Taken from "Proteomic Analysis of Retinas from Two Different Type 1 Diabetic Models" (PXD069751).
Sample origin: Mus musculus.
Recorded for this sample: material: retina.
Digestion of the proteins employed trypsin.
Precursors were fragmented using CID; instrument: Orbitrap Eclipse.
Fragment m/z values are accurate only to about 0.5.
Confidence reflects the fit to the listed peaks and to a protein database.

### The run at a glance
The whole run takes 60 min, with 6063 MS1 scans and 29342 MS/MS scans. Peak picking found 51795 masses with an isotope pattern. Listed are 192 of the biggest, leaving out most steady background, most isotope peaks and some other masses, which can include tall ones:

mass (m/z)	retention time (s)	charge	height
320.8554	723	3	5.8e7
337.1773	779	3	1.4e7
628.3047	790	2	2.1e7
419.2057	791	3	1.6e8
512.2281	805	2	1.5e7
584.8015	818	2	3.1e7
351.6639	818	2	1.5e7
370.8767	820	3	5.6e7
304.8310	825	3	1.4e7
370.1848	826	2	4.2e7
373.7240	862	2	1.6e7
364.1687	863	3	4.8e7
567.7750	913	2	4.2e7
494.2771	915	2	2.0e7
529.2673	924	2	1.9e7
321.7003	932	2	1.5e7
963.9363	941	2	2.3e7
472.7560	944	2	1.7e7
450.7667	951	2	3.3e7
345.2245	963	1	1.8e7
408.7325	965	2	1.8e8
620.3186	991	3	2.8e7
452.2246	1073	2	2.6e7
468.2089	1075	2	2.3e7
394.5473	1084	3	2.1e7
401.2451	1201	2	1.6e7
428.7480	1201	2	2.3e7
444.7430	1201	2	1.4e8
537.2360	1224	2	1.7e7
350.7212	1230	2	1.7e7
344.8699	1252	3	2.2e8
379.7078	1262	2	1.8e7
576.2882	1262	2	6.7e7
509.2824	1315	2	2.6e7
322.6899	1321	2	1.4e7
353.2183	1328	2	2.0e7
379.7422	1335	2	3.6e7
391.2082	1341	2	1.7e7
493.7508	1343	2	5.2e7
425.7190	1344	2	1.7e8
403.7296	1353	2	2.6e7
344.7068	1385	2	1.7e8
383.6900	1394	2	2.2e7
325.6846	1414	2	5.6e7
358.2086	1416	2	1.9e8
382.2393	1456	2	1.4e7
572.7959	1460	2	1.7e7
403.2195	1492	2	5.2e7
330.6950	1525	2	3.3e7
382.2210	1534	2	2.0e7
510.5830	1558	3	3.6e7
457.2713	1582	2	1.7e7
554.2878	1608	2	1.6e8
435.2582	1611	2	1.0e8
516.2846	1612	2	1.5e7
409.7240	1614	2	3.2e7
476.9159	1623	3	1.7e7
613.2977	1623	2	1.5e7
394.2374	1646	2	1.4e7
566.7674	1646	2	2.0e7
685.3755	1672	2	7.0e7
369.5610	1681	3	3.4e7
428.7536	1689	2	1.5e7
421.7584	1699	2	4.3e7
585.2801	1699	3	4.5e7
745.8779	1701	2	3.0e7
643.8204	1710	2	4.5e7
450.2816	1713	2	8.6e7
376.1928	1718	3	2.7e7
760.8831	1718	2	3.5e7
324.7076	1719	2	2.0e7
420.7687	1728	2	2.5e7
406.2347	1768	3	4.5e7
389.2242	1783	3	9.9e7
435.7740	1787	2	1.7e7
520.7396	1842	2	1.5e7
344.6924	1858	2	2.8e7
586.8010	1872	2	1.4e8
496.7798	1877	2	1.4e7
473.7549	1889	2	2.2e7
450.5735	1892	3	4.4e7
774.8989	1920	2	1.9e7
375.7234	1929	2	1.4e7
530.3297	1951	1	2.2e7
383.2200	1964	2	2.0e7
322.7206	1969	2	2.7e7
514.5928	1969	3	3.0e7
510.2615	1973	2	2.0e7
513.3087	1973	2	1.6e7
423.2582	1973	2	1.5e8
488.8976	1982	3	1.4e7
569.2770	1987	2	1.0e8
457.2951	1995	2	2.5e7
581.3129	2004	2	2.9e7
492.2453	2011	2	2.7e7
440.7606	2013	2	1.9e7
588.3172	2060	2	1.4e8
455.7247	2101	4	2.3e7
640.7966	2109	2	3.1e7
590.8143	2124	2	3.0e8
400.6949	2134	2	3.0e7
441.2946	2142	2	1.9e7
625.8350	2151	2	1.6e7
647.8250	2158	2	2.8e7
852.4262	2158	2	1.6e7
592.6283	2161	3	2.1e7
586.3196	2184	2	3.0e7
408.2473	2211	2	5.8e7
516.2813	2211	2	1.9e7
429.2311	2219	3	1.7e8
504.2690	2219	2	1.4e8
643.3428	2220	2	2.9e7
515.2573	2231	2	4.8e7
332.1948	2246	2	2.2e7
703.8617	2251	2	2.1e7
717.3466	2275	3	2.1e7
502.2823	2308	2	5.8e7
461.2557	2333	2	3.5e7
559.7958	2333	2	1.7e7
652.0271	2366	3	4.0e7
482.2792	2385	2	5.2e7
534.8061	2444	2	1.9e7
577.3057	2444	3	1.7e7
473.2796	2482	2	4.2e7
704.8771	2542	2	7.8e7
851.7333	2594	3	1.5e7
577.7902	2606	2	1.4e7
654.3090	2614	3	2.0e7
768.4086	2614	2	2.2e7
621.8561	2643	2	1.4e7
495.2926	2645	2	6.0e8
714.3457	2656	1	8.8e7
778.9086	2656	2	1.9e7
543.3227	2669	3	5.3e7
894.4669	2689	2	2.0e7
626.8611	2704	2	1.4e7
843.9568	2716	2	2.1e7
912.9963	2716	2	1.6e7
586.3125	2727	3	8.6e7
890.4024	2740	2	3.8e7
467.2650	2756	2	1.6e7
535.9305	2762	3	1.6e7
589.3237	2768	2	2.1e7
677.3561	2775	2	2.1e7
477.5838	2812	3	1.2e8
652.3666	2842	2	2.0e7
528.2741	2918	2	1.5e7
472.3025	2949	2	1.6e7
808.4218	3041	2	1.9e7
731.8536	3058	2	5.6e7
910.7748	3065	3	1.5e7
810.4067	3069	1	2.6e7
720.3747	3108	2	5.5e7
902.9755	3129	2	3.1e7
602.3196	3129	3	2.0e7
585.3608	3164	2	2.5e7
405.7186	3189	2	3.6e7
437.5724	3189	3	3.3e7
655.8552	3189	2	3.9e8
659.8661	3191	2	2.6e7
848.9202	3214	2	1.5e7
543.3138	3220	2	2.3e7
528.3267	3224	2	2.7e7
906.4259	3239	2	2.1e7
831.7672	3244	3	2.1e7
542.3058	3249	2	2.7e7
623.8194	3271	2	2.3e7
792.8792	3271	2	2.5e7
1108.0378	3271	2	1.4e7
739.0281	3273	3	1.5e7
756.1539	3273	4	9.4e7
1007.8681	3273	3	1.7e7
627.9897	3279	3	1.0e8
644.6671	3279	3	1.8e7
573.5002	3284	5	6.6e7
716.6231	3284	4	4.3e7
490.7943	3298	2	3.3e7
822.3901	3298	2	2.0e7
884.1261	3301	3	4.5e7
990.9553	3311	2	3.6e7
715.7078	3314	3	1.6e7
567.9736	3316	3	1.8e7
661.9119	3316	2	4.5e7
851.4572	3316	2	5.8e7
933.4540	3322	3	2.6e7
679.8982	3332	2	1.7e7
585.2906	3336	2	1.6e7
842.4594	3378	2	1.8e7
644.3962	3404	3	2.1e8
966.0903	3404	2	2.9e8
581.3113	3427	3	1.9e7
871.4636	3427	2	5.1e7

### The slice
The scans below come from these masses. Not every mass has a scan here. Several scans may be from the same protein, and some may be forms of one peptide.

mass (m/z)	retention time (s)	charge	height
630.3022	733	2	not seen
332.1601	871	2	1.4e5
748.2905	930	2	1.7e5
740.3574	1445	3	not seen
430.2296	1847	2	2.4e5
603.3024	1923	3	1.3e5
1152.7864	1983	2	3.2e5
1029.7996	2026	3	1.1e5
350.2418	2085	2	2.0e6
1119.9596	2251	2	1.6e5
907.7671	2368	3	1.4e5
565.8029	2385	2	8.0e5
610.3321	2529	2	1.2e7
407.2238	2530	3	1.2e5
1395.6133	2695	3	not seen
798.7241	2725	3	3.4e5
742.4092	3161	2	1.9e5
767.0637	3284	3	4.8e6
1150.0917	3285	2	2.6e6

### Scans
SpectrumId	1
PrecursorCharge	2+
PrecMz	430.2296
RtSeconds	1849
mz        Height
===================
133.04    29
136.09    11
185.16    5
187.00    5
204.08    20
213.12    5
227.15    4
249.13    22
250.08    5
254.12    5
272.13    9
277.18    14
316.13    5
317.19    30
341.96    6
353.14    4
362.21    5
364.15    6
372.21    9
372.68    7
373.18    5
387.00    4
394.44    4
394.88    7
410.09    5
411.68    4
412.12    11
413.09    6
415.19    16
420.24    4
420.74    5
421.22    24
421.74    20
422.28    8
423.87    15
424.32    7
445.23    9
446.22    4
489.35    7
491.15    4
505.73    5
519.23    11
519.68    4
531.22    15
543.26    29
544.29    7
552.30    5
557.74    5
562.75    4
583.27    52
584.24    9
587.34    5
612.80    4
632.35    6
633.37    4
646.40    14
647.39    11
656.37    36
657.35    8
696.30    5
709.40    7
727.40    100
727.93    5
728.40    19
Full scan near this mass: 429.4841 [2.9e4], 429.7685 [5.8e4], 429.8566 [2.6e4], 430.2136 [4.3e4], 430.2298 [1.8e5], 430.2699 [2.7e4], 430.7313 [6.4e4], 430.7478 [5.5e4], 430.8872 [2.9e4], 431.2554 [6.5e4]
Identified fragments:
- y_2, 204.08
- y_3, 317.19
- y_4, 445.23
- b_3, 316.13
- b_4, 415.19
- b_5, 543.26
- b_6, 656.37
- b_2-H2O, 227.15
- b_7-NH3, 696.30
- p-H2O²⁺, 421.22
- b_6+i, 657.35
Suggested sequence: EDAVQLGK
Confidence in the match: 0.95
Other contenders: none close
Protein: Isoform 7 of Dystonin (Dst, Q91ZU6-8) (or a close relative)

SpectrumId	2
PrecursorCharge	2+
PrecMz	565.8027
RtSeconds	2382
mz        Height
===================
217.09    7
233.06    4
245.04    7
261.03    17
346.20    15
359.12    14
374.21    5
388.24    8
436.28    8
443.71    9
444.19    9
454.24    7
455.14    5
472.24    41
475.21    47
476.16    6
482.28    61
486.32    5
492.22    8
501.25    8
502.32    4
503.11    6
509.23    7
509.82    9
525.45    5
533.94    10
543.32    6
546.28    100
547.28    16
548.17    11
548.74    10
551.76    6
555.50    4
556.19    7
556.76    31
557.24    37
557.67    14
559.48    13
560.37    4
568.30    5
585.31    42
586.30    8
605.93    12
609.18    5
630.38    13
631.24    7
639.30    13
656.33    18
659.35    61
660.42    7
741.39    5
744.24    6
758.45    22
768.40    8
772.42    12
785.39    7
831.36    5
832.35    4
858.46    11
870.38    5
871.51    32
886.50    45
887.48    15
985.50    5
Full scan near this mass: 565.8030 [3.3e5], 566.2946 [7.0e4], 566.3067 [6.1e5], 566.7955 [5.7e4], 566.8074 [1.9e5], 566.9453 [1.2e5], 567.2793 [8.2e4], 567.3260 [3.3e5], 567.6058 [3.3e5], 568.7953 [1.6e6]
Identified fragments:
- y_3, 359.12
- y_4, 472.24
- y_5, 559.48
- y_6, 656.33
- b_3, 388.24
- b_4, 475.21
- b_6, 659.35
- b_7, 772.42
- y_4-H2O, 454.24
- y_6-NH3, 639.30
- p-H2O²⁺, 557.24
- b_4+i, 476.16
- y_5+i, 560.37
- b_6+i, 660.42
Suggested sequence: NC(cam)LSPSLIAR
Confidence in the match: 0.98
Other contenders: none close
Protein: Protein FAM217A (Fam217a, Q9D9W6)

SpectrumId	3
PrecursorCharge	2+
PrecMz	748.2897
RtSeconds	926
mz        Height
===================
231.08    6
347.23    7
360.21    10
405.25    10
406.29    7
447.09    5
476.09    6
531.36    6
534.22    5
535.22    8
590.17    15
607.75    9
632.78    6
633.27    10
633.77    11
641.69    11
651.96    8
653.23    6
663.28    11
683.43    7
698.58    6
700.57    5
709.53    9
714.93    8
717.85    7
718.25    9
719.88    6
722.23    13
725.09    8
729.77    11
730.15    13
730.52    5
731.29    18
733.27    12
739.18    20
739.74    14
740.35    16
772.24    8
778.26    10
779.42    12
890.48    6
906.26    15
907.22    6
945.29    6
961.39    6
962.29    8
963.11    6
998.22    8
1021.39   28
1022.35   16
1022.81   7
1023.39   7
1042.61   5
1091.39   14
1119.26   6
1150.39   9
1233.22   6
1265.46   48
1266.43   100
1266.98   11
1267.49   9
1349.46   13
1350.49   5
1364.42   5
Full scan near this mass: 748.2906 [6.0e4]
Identified fragments:
- y_3, 405.25
- y_4, 534.22
- y_5, 663.28
- y_6, 778.26
- y_7, 906.26
- y_8, 1021.39
- y_9, 1150.39
- y_10, 1265.46
- y_10²⁺, 633.27
- y_11, 1364.42
- b_2, 231.08
- b_5, 590.17
- b_6, 718.25
- b_8, 962.29
- b_9, 1091.39
- b_11, 1349.46
- b_8-NH3, 945.29
- a_4, 447.09
- p-H2O²⁺, 739.18
- y_7+i, 907.22
- b_8+i, 963.11
- y_8+i, 1022.35
- b_11+i, 1350.49
Suggested sequence: MVDEDQDEEEEK
Confidence in the match: 0.99
Other contenders: none close
Protein: Complexin-4 (Cplx4, Q80WM3)

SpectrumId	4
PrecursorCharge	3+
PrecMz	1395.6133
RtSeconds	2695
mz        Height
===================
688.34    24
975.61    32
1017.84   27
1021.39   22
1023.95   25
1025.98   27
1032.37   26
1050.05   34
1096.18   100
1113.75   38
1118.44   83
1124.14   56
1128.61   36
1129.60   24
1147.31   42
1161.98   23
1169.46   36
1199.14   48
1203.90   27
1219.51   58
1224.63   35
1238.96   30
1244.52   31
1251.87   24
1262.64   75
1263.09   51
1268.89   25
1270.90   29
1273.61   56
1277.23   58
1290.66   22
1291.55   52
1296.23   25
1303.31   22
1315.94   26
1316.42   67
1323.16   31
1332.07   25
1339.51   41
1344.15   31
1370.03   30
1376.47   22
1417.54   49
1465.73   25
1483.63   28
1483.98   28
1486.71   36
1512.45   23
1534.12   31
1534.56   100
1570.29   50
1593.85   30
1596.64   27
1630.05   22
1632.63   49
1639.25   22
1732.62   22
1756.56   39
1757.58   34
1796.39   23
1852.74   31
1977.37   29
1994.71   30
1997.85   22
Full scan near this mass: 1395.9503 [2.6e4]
Identified fragments:
- y_8, 1021.39
- y_9, 1118.44
- y_10, 1219.51
- y_11, 1290.66
- y_17, 1994.71
- b_21²⁺, 1032.37
- b_22²⁺, 1096.18
- b_26²⁺, 1323.16
- b_29²⁺, 1483.98
- b_30²⁺, 1534.56
- b_6-NH3, 688.34
Suggested sequence: N(deam)PHVQQAAQNAAMGAAQGAMNQPQTQYSATPNYTYSNEM
Confidence in the match: 0.20
Other contenders: NPHVQQAAQNAAMGAAQGAMNQPQTQYSATPNYTYSNEM picked at isotope +1 (confidence 0.05); NPHVQ(deam)QAAQNAAMGAAQGAMNQPQTQYSATPNYTYSNEM (confidence 0.05); NPHVQQAAQN(deam)AAMGAAQGAMNQPQTQYSATPNYTYSNEM (confidence 0.05); anything else (confidence 0.65)
Protein: Secretory carrier-associated membrane protein 5 (Scamp5, Q9JKD3), if the peptide is right

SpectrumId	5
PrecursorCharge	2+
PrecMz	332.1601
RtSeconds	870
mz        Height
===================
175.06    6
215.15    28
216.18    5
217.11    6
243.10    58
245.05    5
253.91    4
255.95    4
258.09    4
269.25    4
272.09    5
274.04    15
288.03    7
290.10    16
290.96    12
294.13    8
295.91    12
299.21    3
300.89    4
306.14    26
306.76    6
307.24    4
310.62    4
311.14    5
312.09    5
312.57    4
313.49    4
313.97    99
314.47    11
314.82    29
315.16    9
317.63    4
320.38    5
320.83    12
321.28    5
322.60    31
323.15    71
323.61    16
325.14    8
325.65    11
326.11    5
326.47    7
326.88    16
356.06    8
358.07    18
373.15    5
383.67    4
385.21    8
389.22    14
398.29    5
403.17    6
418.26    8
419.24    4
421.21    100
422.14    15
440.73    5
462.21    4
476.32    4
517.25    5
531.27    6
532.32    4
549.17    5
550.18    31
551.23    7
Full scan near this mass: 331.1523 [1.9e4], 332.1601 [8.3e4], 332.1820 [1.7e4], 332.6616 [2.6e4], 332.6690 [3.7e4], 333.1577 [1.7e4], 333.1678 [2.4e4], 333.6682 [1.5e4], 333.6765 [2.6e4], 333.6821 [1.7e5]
Identified fragments:
- y_4, 358.07
- b_3, 306.14
- b_4, 403.17
- b_6, 517.25
- y_3-H2O, 243.10
- b_3-H2O, 288.03
- b_4-H2O, 385.21
- p-H2O²⁺, 323.15
Suggested sequence: MSSPGGK
Confidence in the match: 0.80
Other contenders: anything else (confidence 0.20)
Protein: Ras association (RalGDS/AF-6) and pleckstrin homology domains 1 (Raph1, F2Z3U3), if the peptide is right

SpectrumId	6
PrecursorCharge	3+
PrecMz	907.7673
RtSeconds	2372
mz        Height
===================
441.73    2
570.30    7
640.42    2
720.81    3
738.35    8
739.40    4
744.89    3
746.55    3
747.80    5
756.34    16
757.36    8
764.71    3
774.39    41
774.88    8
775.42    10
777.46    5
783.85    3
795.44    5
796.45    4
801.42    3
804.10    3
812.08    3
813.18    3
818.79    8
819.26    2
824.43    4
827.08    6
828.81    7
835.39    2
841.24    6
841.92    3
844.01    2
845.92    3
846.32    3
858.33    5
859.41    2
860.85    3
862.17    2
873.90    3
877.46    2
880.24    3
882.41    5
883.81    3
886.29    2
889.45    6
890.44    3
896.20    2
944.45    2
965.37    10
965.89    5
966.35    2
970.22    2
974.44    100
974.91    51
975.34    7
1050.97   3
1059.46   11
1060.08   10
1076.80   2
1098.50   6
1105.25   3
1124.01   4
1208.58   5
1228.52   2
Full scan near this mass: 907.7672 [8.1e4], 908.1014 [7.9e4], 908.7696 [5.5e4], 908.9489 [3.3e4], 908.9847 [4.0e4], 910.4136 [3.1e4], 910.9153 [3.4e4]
Identified fragments:
- y_6, 570.30
- y_8, 738.35
- y_9, 795.44
- y_10, 882.41
- y_17²⁺, 747.80
- y_20²⁺, 889.45
- y_22²⁺, 974.44
- y_24²⁺, 1059.46
- y_27²⁺, 1208.58
- b_8, 774.39
- b_10, 944.45
- y_22-H2O²⁺, 965.37
- b_8-H2O, 756.34
- y_8+i, 739.40
Suggested sequence: GFTGLQGLP(ox)GP(ox)P(ox)GPSGDQGASGPAGPSGPR
Confidence in the match: 0.35
Other contenders: GFTGLQGLP(ox)GPP(ox)GP(ox)SGDQGASGPAGPSGPR (confidence 0.05); anything else (confidence 0.60)
Protein: Collagen alpha-1(II) chain (Col2a1, P28481), if the peptide is right

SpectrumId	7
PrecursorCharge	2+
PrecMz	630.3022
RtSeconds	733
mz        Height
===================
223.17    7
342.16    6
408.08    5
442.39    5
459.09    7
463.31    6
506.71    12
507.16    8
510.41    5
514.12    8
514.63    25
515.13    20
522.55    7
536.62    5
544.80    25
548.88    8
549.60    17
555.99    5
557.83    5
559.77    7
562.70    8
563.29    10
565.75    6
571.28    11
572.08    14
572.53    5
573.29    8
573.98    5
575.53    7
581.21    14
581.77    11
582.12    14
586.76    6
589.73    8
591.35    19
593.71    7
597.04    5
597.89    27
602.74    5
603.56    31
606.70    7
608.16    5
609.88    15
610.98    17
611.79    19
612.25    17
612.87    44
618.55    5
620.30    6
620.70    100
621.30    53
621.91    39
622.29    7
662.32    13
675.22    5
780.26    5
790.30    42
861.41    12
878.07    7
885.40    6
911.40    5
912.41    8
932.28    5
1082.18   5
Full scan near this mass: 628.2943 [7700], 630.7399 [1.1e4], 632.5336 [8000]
Identified fragments:
- y_4, 463.31
- y_5, 591.35
- y_6, 662.32
- y_7, 790.30
- y_8, 861.41
- y_10²⁺, 544.80
- b_9, 912.41
- b_6-NH3, 581.21
- b_8-NH3, 780.26
- a_5, 442.39
- p-H2O²⁺, 621.30
Suggested sequence: GNLNAQAQDSNK
Confidence in the match: 0.99
Other contenders: none close
Protein: Ankyrin repeat domain-containing protein 33B (Ankrd33b, Q3U0L2)

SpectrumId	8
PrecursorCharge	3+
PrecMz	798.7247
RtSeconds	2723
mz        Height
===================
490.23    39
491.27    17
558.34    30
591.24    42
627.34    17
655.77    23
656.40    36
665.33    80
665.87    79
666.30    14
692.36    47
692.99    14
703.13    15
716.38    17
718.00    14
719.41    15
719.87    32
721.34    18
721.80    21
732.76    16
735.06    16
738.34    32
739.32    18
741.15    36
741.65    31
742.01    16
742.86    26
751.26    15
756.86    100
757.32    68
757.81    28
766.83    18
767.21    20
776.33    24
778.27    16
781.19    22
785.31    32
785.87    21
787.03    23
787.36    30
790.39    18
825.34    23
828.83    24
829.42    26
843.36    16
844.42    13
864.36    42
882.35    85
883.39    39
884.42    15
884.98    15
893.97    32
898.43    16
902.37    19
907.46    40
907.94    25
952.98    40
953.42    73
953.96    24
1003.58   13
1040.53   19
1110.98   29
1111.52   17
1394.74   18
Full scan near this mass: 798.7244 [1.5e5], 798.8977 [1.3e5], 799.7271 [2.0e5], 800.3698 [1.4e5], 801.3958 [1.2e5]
Identified fragments:
- y_4, 490.23
- y_5, 591.24
- y_6, 738.34
- y_7, 825.34
- y_8, 882.35
- y_9, 953.42
- y_13²⁺, 656.40
- b_7, 716.38
- b_13²⁺, 627.34
- b_16²⁺, 756.86
- b_17²⁺, 785.31
- b_18²⁺, 828.83
- b_19²⁺, 902.37
- b_20²⁺, 952.98
- b_23²⁺, 1110.98
- b_15²⁺ or y_6-NH3, 721.34
- y_16²⁺ or b_17-H2O²⁺, 776.33
- y_4+i, 491.27
- y_6+i, 739.32
- y_8+i, 883.39
Suggested sequence: DIAITSDKPAAAVGMAGSFTDAER
Confidence in the match: 0.99
Other contenders: none close
Protein: Kinesin-1 heavy chain (Kif5b, Q61768)

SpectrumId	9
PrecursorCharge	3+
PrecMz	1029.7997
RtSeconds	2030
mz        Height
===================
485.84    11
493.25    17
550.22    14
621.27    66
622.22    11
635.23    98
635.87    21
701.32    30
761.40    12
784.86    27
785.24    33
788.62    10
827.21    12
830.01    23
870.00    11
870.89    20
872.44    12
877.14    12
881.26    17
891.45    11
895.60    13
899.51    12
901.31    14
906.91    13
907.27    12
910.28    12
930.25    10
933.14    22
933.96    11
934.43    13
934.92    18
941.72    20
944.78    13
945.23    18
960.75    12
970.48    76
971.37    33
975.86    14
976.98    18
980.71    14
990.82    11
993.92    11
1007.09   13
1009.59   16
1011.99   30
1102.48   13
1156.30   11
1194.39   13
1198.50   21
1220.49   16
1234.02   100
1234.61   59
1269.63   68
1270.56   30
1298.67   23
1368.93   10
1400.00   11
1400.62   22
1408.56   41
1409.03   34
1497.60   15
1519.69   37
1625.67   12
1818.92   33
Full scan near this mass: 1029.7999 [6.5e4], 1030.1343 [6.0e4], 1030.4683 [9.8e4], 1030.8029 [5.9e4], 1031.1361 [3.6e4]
Identified fragments:
- y_7, 701.32
- y_10, 970.48
- y_10²⁺, 485.84
- y_13, 1269.63
- y_13²⁺, 635.23
- y_16²⁺, 785.24
- y_19²⁺, 934.43
- y_25²⁺, 1234.02
- b_6, 493.25
- b_7, 550.22
- b_8, 621.27
- b_14, 1220.49
- b_17, 1519.69
- b_20, 1818.92
- b_31²⁺, 1408.56
- b_8+i, 622.22
- y_10+i, 971.37
- y_13+i, 1270.56
Suggested sequence: GPP(ox)GPAGAPGP(ox)QGFQGNP(ox)GEP(ox)GEP(ox)GVSGPMGPR
Confidence in the match: 0.20
Other contenders: GP(ox)PGPAGAP(ox)GPQGFQGNP(ox)GEP(ox)GEP(ox)GVSGPMGPR (confidence 0.20); anything else (confidence 0.60)
Protein: Collagen alpha-1(II) chain (Col2a1, P28481), if the peptide is right

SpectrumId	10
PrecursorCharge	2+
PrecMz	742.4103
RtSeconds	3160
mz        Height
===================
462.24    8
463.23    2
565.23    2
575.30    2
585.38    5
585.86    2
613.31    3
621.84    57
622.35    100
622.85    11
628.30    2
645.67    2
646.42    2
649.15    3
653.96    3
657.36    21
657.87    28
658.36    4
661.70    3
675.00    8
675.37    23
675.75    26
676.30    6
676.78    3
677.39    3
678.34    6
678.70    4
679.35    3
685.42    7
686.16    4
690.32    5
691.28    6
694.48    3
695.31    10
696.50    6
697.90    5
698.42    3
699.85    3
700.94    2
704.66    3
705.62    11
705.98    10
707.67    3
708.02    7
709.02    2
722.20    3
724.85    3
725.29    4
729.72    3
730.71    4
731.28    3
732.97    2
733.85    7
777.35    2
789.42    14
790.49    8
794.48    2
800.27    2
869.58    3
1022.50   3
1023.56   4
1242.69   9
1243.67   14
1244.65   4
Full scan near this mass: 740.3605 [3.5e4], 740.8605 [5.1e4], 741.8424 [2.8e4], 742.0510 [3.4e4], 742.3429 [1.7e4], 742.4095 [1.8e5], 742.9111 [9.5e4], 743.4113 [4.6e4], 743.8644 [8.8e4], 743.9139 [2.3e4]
Identified fragments:
- y_4, 462.24
- y_5, 575.30
- y_6, 690.32
- y_7, 789.42
- y_11, 1242.69
- y_11²⁺, 621.84
- y_12²⁺, 657.36
- b_7, 695.31
- b_8, 794.48
- b_10, 1022.50
- b_6-NH3, 565.23
- b_7-NH3, 678.34
- b_8-NH3, 777.35
- y_4+i, 463.23
- y_7+i, 790.49
Suggested sequence: GIAPENIVDLSLSR
Confidence in the match: 0.90
Other contenders: none close
Protein: Lipocalin 11 (Lcn11, A2BHR2)

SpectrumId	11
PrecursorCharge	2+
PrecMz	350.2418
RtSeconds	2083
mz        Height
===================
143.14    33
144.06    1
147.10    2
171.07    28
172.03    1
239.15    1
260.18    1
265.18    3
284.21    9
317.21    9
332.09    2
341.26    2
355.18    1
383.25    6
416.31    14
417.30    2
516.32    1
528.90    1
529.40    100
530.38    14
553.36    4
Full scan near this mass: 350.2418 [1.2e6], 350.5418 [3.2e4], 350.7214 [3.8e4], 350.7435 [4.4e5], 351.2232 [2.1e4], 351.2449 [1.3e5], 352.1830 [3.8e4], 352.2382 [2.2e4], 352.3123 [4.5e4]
Identified fragments:
- y_1, 147.10
- y_2, 260.18
- y_3, 317.21
- y_4, 416.31
- y_5, 529.40
- y_5²⁺, 265.18
- b_2, 171.07
- b_3, 284.21
- b_4, 383.25
- b_6, 553.36
- a_2, 143.14
- p-H2O²⁺, 341.26
- y_4+i, 417.30
- y_5+i, 530.38
Suggested sequence: GILVGIK
Confidence in the match: 0.98
Other contenders: none close
Protein: Fructose-bisphosphate aldolase C (Aldoc, P05063) (or a close relative)

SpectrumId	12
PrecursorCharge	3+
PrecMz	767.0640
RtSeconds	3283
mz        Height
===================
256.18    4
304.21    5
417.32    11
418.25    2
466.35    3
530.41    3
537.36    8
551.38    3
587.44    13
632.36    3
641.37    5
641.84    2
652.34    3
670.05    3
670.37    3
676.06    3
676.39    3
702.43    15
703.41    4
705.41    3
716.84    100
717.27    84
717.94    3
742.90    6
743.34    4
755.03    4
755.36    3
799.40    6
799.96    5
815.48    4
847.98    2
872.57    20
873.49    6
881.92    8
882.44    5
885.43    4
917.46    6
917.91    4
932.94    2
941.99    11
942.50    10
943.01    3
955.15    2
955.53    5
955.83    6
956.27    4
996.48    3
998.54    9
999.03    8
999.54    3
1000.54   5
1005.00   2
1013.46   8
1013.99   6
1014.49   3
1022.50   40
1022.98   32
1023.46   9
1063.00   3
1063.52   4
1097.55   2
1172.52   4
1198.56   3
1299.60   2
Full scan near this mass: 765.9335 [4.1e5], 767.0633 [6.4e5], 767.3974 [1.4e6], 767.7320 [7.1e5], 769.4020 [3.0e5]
Identified fragments:
- y_2, 304.21
- y_3, 417.32
- y_4, 530.41
- y_5, 587.44
- y_6, 702.43
- y_7, 815.48
- y_8, 872.57
- y_9, 1000.54
- y_10²⁺, 551.38
- y_12²⁺, 652.34
- y_13²⁺, 716.84
- y_17²⁺, 881.92
- y_18²⁺, 917.46
- y_20²⁺, 1022.50
- b_3, 256.18
- b_5, 466.35
- b_6, 537.36
- b_11, 996.48
- b_12, 1097.55
- b_13, 1198.56
- b_14, 1299.60
- b_16²⁺, 742.90
- b_19²⁺, 885.43
- b_20²⁺, 941.99
- b_21²⁺, 998.54
- y_20-H2O²⁺, 1013.46
- b_14-H2O²⁺, 641.37
- b_15-H2O²⁺, 705.41
- b_18-H2O²⁺, 847.98
- y_3+i, 418.25
- y_6+i, 703.41
- y_8+i, 873.49
Suggested sequence: GVVPLAGTDGETTTQGLDGLLER
Confidence in the match: 0.99
Other contenders: none close
Protein: Fructose-bisphosphate aldolase C (Aldoc, P05063)

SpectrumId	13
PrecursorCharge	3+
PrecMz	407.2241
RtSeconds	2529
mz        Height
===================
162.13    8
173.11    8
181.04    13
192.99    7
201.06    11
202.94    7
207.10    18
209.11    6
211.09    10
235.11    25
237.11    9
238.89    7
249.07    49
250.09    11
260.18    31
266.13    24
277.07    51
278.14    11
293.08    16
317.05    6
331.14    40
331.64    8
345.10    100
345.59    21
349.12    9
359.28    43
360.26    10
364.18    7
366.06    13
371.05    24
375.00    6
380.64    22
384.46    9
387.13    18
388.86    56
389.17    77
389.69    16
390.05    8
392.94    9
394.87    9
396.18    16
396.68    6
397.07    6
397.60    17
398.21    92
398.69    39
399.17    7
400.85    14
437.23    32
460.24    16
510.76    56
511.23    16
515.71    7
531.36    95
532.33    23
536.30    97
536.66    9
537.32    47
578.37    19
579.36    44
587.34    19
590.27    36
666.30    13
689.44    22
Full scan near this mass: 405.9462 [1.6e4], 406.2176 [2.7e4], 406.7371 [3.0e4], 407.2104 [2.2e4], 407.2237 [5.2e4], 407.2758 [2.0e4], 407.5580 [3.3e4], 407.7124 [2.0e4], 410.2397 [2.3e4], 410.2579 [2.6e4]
Identified fragments:
- y_2, 260.18
- y_3, 389.17
- y_4, 460.24
- y_5, 531.36
- y_5²⁺, 266.13
- b_5, 590.27
- b_6, 689.44
- b_6²⁺, 345.10
- b_7²⁺, 380.64
- y_5+i, 532.33
Suggested sequence: YSLEPVAAELK
Confidence in the match: 0.99
Other contenders: none close
Protein: Phosphoglycerate kinase 1 (Pgk1, P09411)

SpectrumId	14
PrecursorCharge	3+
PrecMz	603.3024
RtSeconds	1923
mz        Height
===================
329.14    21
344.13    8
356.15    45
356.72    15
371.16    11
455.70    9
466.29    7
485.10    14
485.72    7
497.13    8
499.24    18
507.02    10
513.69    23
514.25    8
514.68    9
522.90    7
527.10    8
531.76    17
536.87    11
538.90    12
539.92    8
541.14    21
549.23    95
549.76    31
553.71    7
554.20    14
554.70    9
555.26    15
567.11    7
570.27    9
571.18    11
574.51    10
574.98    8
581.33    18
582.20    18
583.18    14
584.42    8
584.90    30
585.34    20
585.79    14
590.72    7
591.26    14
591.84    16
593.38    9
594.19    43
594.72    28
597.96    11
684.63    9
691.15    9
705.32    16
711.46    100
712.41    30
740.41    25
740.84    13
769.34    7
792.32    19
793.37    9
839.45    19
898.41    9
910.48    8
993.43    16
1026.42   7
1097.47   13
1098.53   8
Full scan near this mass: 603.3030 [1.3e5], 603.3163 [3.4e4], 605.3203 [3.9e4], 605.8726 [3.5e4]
Identified fragments:
- y_3, 329.14
- y_5, 541.14
- y_7, 711.46
- y_7²⁺, 356.15
- y_9, 839.45
- y_10, 910.48
- y_10²⁺, 455.70
- b_8, 769.34
- b_9, 898.41
- b_10²⁺, 485.10
- b_11, 1026.42
- b_11²⁺, 513.69
- b_12, 1097.47
- b_15²⁺, 691.15
- b_16²⁺, 740.41
- b_12²⁺ or y_12²⁺, 549.23
- y_6-NH3 or b_6-H2O, 581.33
- b_12+i, 1098.53
Suggested sequence: QGDQGIP(ox)GEAGAP(ox)GLVGPR
Confidence in the match: 0.65
Other contenders: anything else (confidence 0.35)
Protein: Collagen alpha-1(II) chain (Col2a1, P28481), if the peptide is right

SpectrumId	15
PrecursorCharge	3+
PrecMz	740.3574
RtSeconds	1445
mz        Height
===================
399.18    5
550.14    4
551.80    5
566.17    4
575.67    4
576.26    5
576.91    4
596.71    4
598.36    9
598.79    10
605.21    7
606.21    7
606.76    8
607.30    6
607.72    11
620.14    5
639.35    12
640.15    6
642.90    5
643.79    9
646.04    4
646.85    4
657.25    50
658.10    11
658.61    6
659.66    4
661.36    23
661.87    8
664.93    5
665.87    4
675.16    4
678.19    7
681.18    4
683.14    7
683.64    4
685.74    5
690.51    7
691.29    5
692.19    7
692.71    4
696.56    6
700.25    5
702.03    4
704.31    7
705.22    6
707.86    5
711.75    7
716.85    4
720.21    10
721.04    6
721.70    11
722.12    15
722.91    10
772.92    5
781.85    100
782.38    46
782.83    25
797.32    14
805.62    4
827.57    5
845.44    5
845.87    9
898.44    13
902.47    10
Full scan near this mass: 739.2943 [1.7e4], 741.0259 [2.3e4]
Identified fragments:
- y_9, 797.32
- y_15²⁺, 661.36
- y_18²⁺, 781.85
- y_21²⁺, 902.47
- b_8, 657.25
- b_11, 898.44
- b_8-H2O, 639.35
- y_20²⁺ or b_20²⁺, 845.87
- b_8-H2O+i, 640.15
- b_8+i, 658.10
Suggested sequence: GETGALGAP(ox)GAP(ox)GPP(ox)GSP(ox)GPAGPTGK
Confidence in the match: 0.25
Other contenders: GETGALGAP(ox)GAP(ox)GPP(ox)GSPGP(ox)AGPTGK (confidence 0.05); anything else (confidence 0.70)
Protein: Collagen alpha-1(II) chain (Col2a1, P28481), if the peptide is right

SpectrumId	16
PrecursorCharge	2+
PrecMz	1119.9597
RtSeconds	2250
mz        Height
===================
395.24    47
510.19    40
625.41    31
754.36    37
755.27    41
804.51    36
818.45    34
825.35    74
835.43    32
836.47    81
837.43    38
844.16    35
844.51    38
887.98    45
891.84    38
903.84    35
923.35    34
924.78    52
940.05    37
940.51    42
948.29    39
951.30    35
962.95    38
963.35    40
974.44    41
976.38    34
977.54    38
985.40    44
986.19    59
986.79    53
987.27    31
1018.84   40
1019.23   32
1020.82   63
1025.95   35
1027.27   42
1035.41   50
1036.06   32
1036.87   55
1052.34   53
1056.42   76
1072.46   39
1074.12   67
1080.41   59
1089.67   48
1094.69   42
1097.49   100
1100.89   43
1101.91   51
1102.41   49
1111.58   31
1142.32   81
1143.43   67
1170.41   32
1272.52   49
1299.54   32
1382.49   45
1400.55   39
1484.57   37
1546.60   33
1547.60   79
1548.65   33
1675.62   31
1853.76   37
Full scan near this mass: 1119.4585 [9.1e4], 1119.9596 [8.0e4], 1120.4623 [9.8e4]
Identified fragments:
- y_3, 395.24
- y_4, 510.19
- y_6, 754.36
- y_7, 825.35
- y_8, 940.51
- y_10, 1142.32
- y_13, 1546.60
- y_16²⁺, 962.95
- b_13, 1484.57
- y_10+i, 1143.43
Suggested sequence: VVDYSQFQESDDADEDYGR picked at isotope +1
Confidence in the match: 0.90
Other contenders: none close
Protein: Nuclear ubiquitous casein and cyclin-dependent kinase substrate 1 (Nucks1, Q80XU3)

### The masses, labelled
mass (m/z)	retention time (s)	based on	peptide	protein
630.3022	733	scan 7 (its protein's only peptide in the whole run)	GNLNAQAQDSNK	Ankrd33b (rests on one peptide)
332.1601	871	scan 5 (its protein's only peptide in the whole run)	MSSPGGK (uncertain)	Raph1, if the peptide is right (rests on one peptide)
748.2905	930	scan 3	MVDEDQDEEEEK	Cplx4
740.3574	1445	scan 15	GETGALGAP(ox)GAP(ox)GPP(ox)GSP(ox)GPAGPTGK (only a guess)	Col2a1, if the peptide is right
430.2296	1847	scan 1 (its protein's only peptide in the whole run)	EDAVQLGK	Dst (or a close relative) (rests on one peptide)
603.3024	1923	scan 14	QGDQGIP(ox)GEAGAP(ox)GLVGPR (uncertain)	Col2a1, if the peptide is right
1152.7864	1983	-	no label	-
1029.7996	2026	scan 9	GPP(ox)GPAGAPGP(ox)QGFQGNP(ox)GEP(ox)GEP(ox)GVSGPMGPR (only a guess)	Col2a1, if the peptide is right
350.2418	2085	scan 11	GILVGIK	Aldoc (or a close relative)
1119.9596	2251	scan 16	VVDYSQFQESDDADEDYGR picked at isotope +1	Nucks1
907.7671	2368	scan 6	GFTGLQGLP(ox)GP(ox)P(ox)GPSGDQGASGPAGPSGPR (only a guess)	Col2a1, if the peptide is right
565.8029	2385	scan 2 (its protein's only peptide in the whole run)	NC(cam)LSPSLIAR	Fam217a (rests on one peptide)
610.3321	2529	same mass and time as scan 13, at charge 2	YSLEPVAAELK	Pgk1
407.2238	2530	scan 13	YSLEPVAAELK	Pgk1
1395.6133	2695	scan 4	N(deam)PHVQQAAQNAAMGAAQGAMNQPQTQYSATPNYTYSNEM (only a guess)	Scamp5, if the peptide is right
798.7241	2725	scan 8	DIAITSDKPAAAVGMAGSFTDAER	Kif5b
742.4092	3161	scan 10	GIAPENIVDLSLSR	Lcn11
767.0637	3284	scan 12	GVVPLAGTDGETTTQGLDGLLER	Aldoc
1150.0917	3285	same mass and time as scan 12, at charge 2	GVVPLAGTDGETTTQGLDGLLER	Aldoc

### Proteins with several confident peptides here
- Scans 11 and 12: 2 peptides of Fructose-bisphosphate aldolase C (Aldoc, P05063). These scans cover residues 102-108 and 112-134 of its 363 residues. 1 of the peptides could also come from a close relative.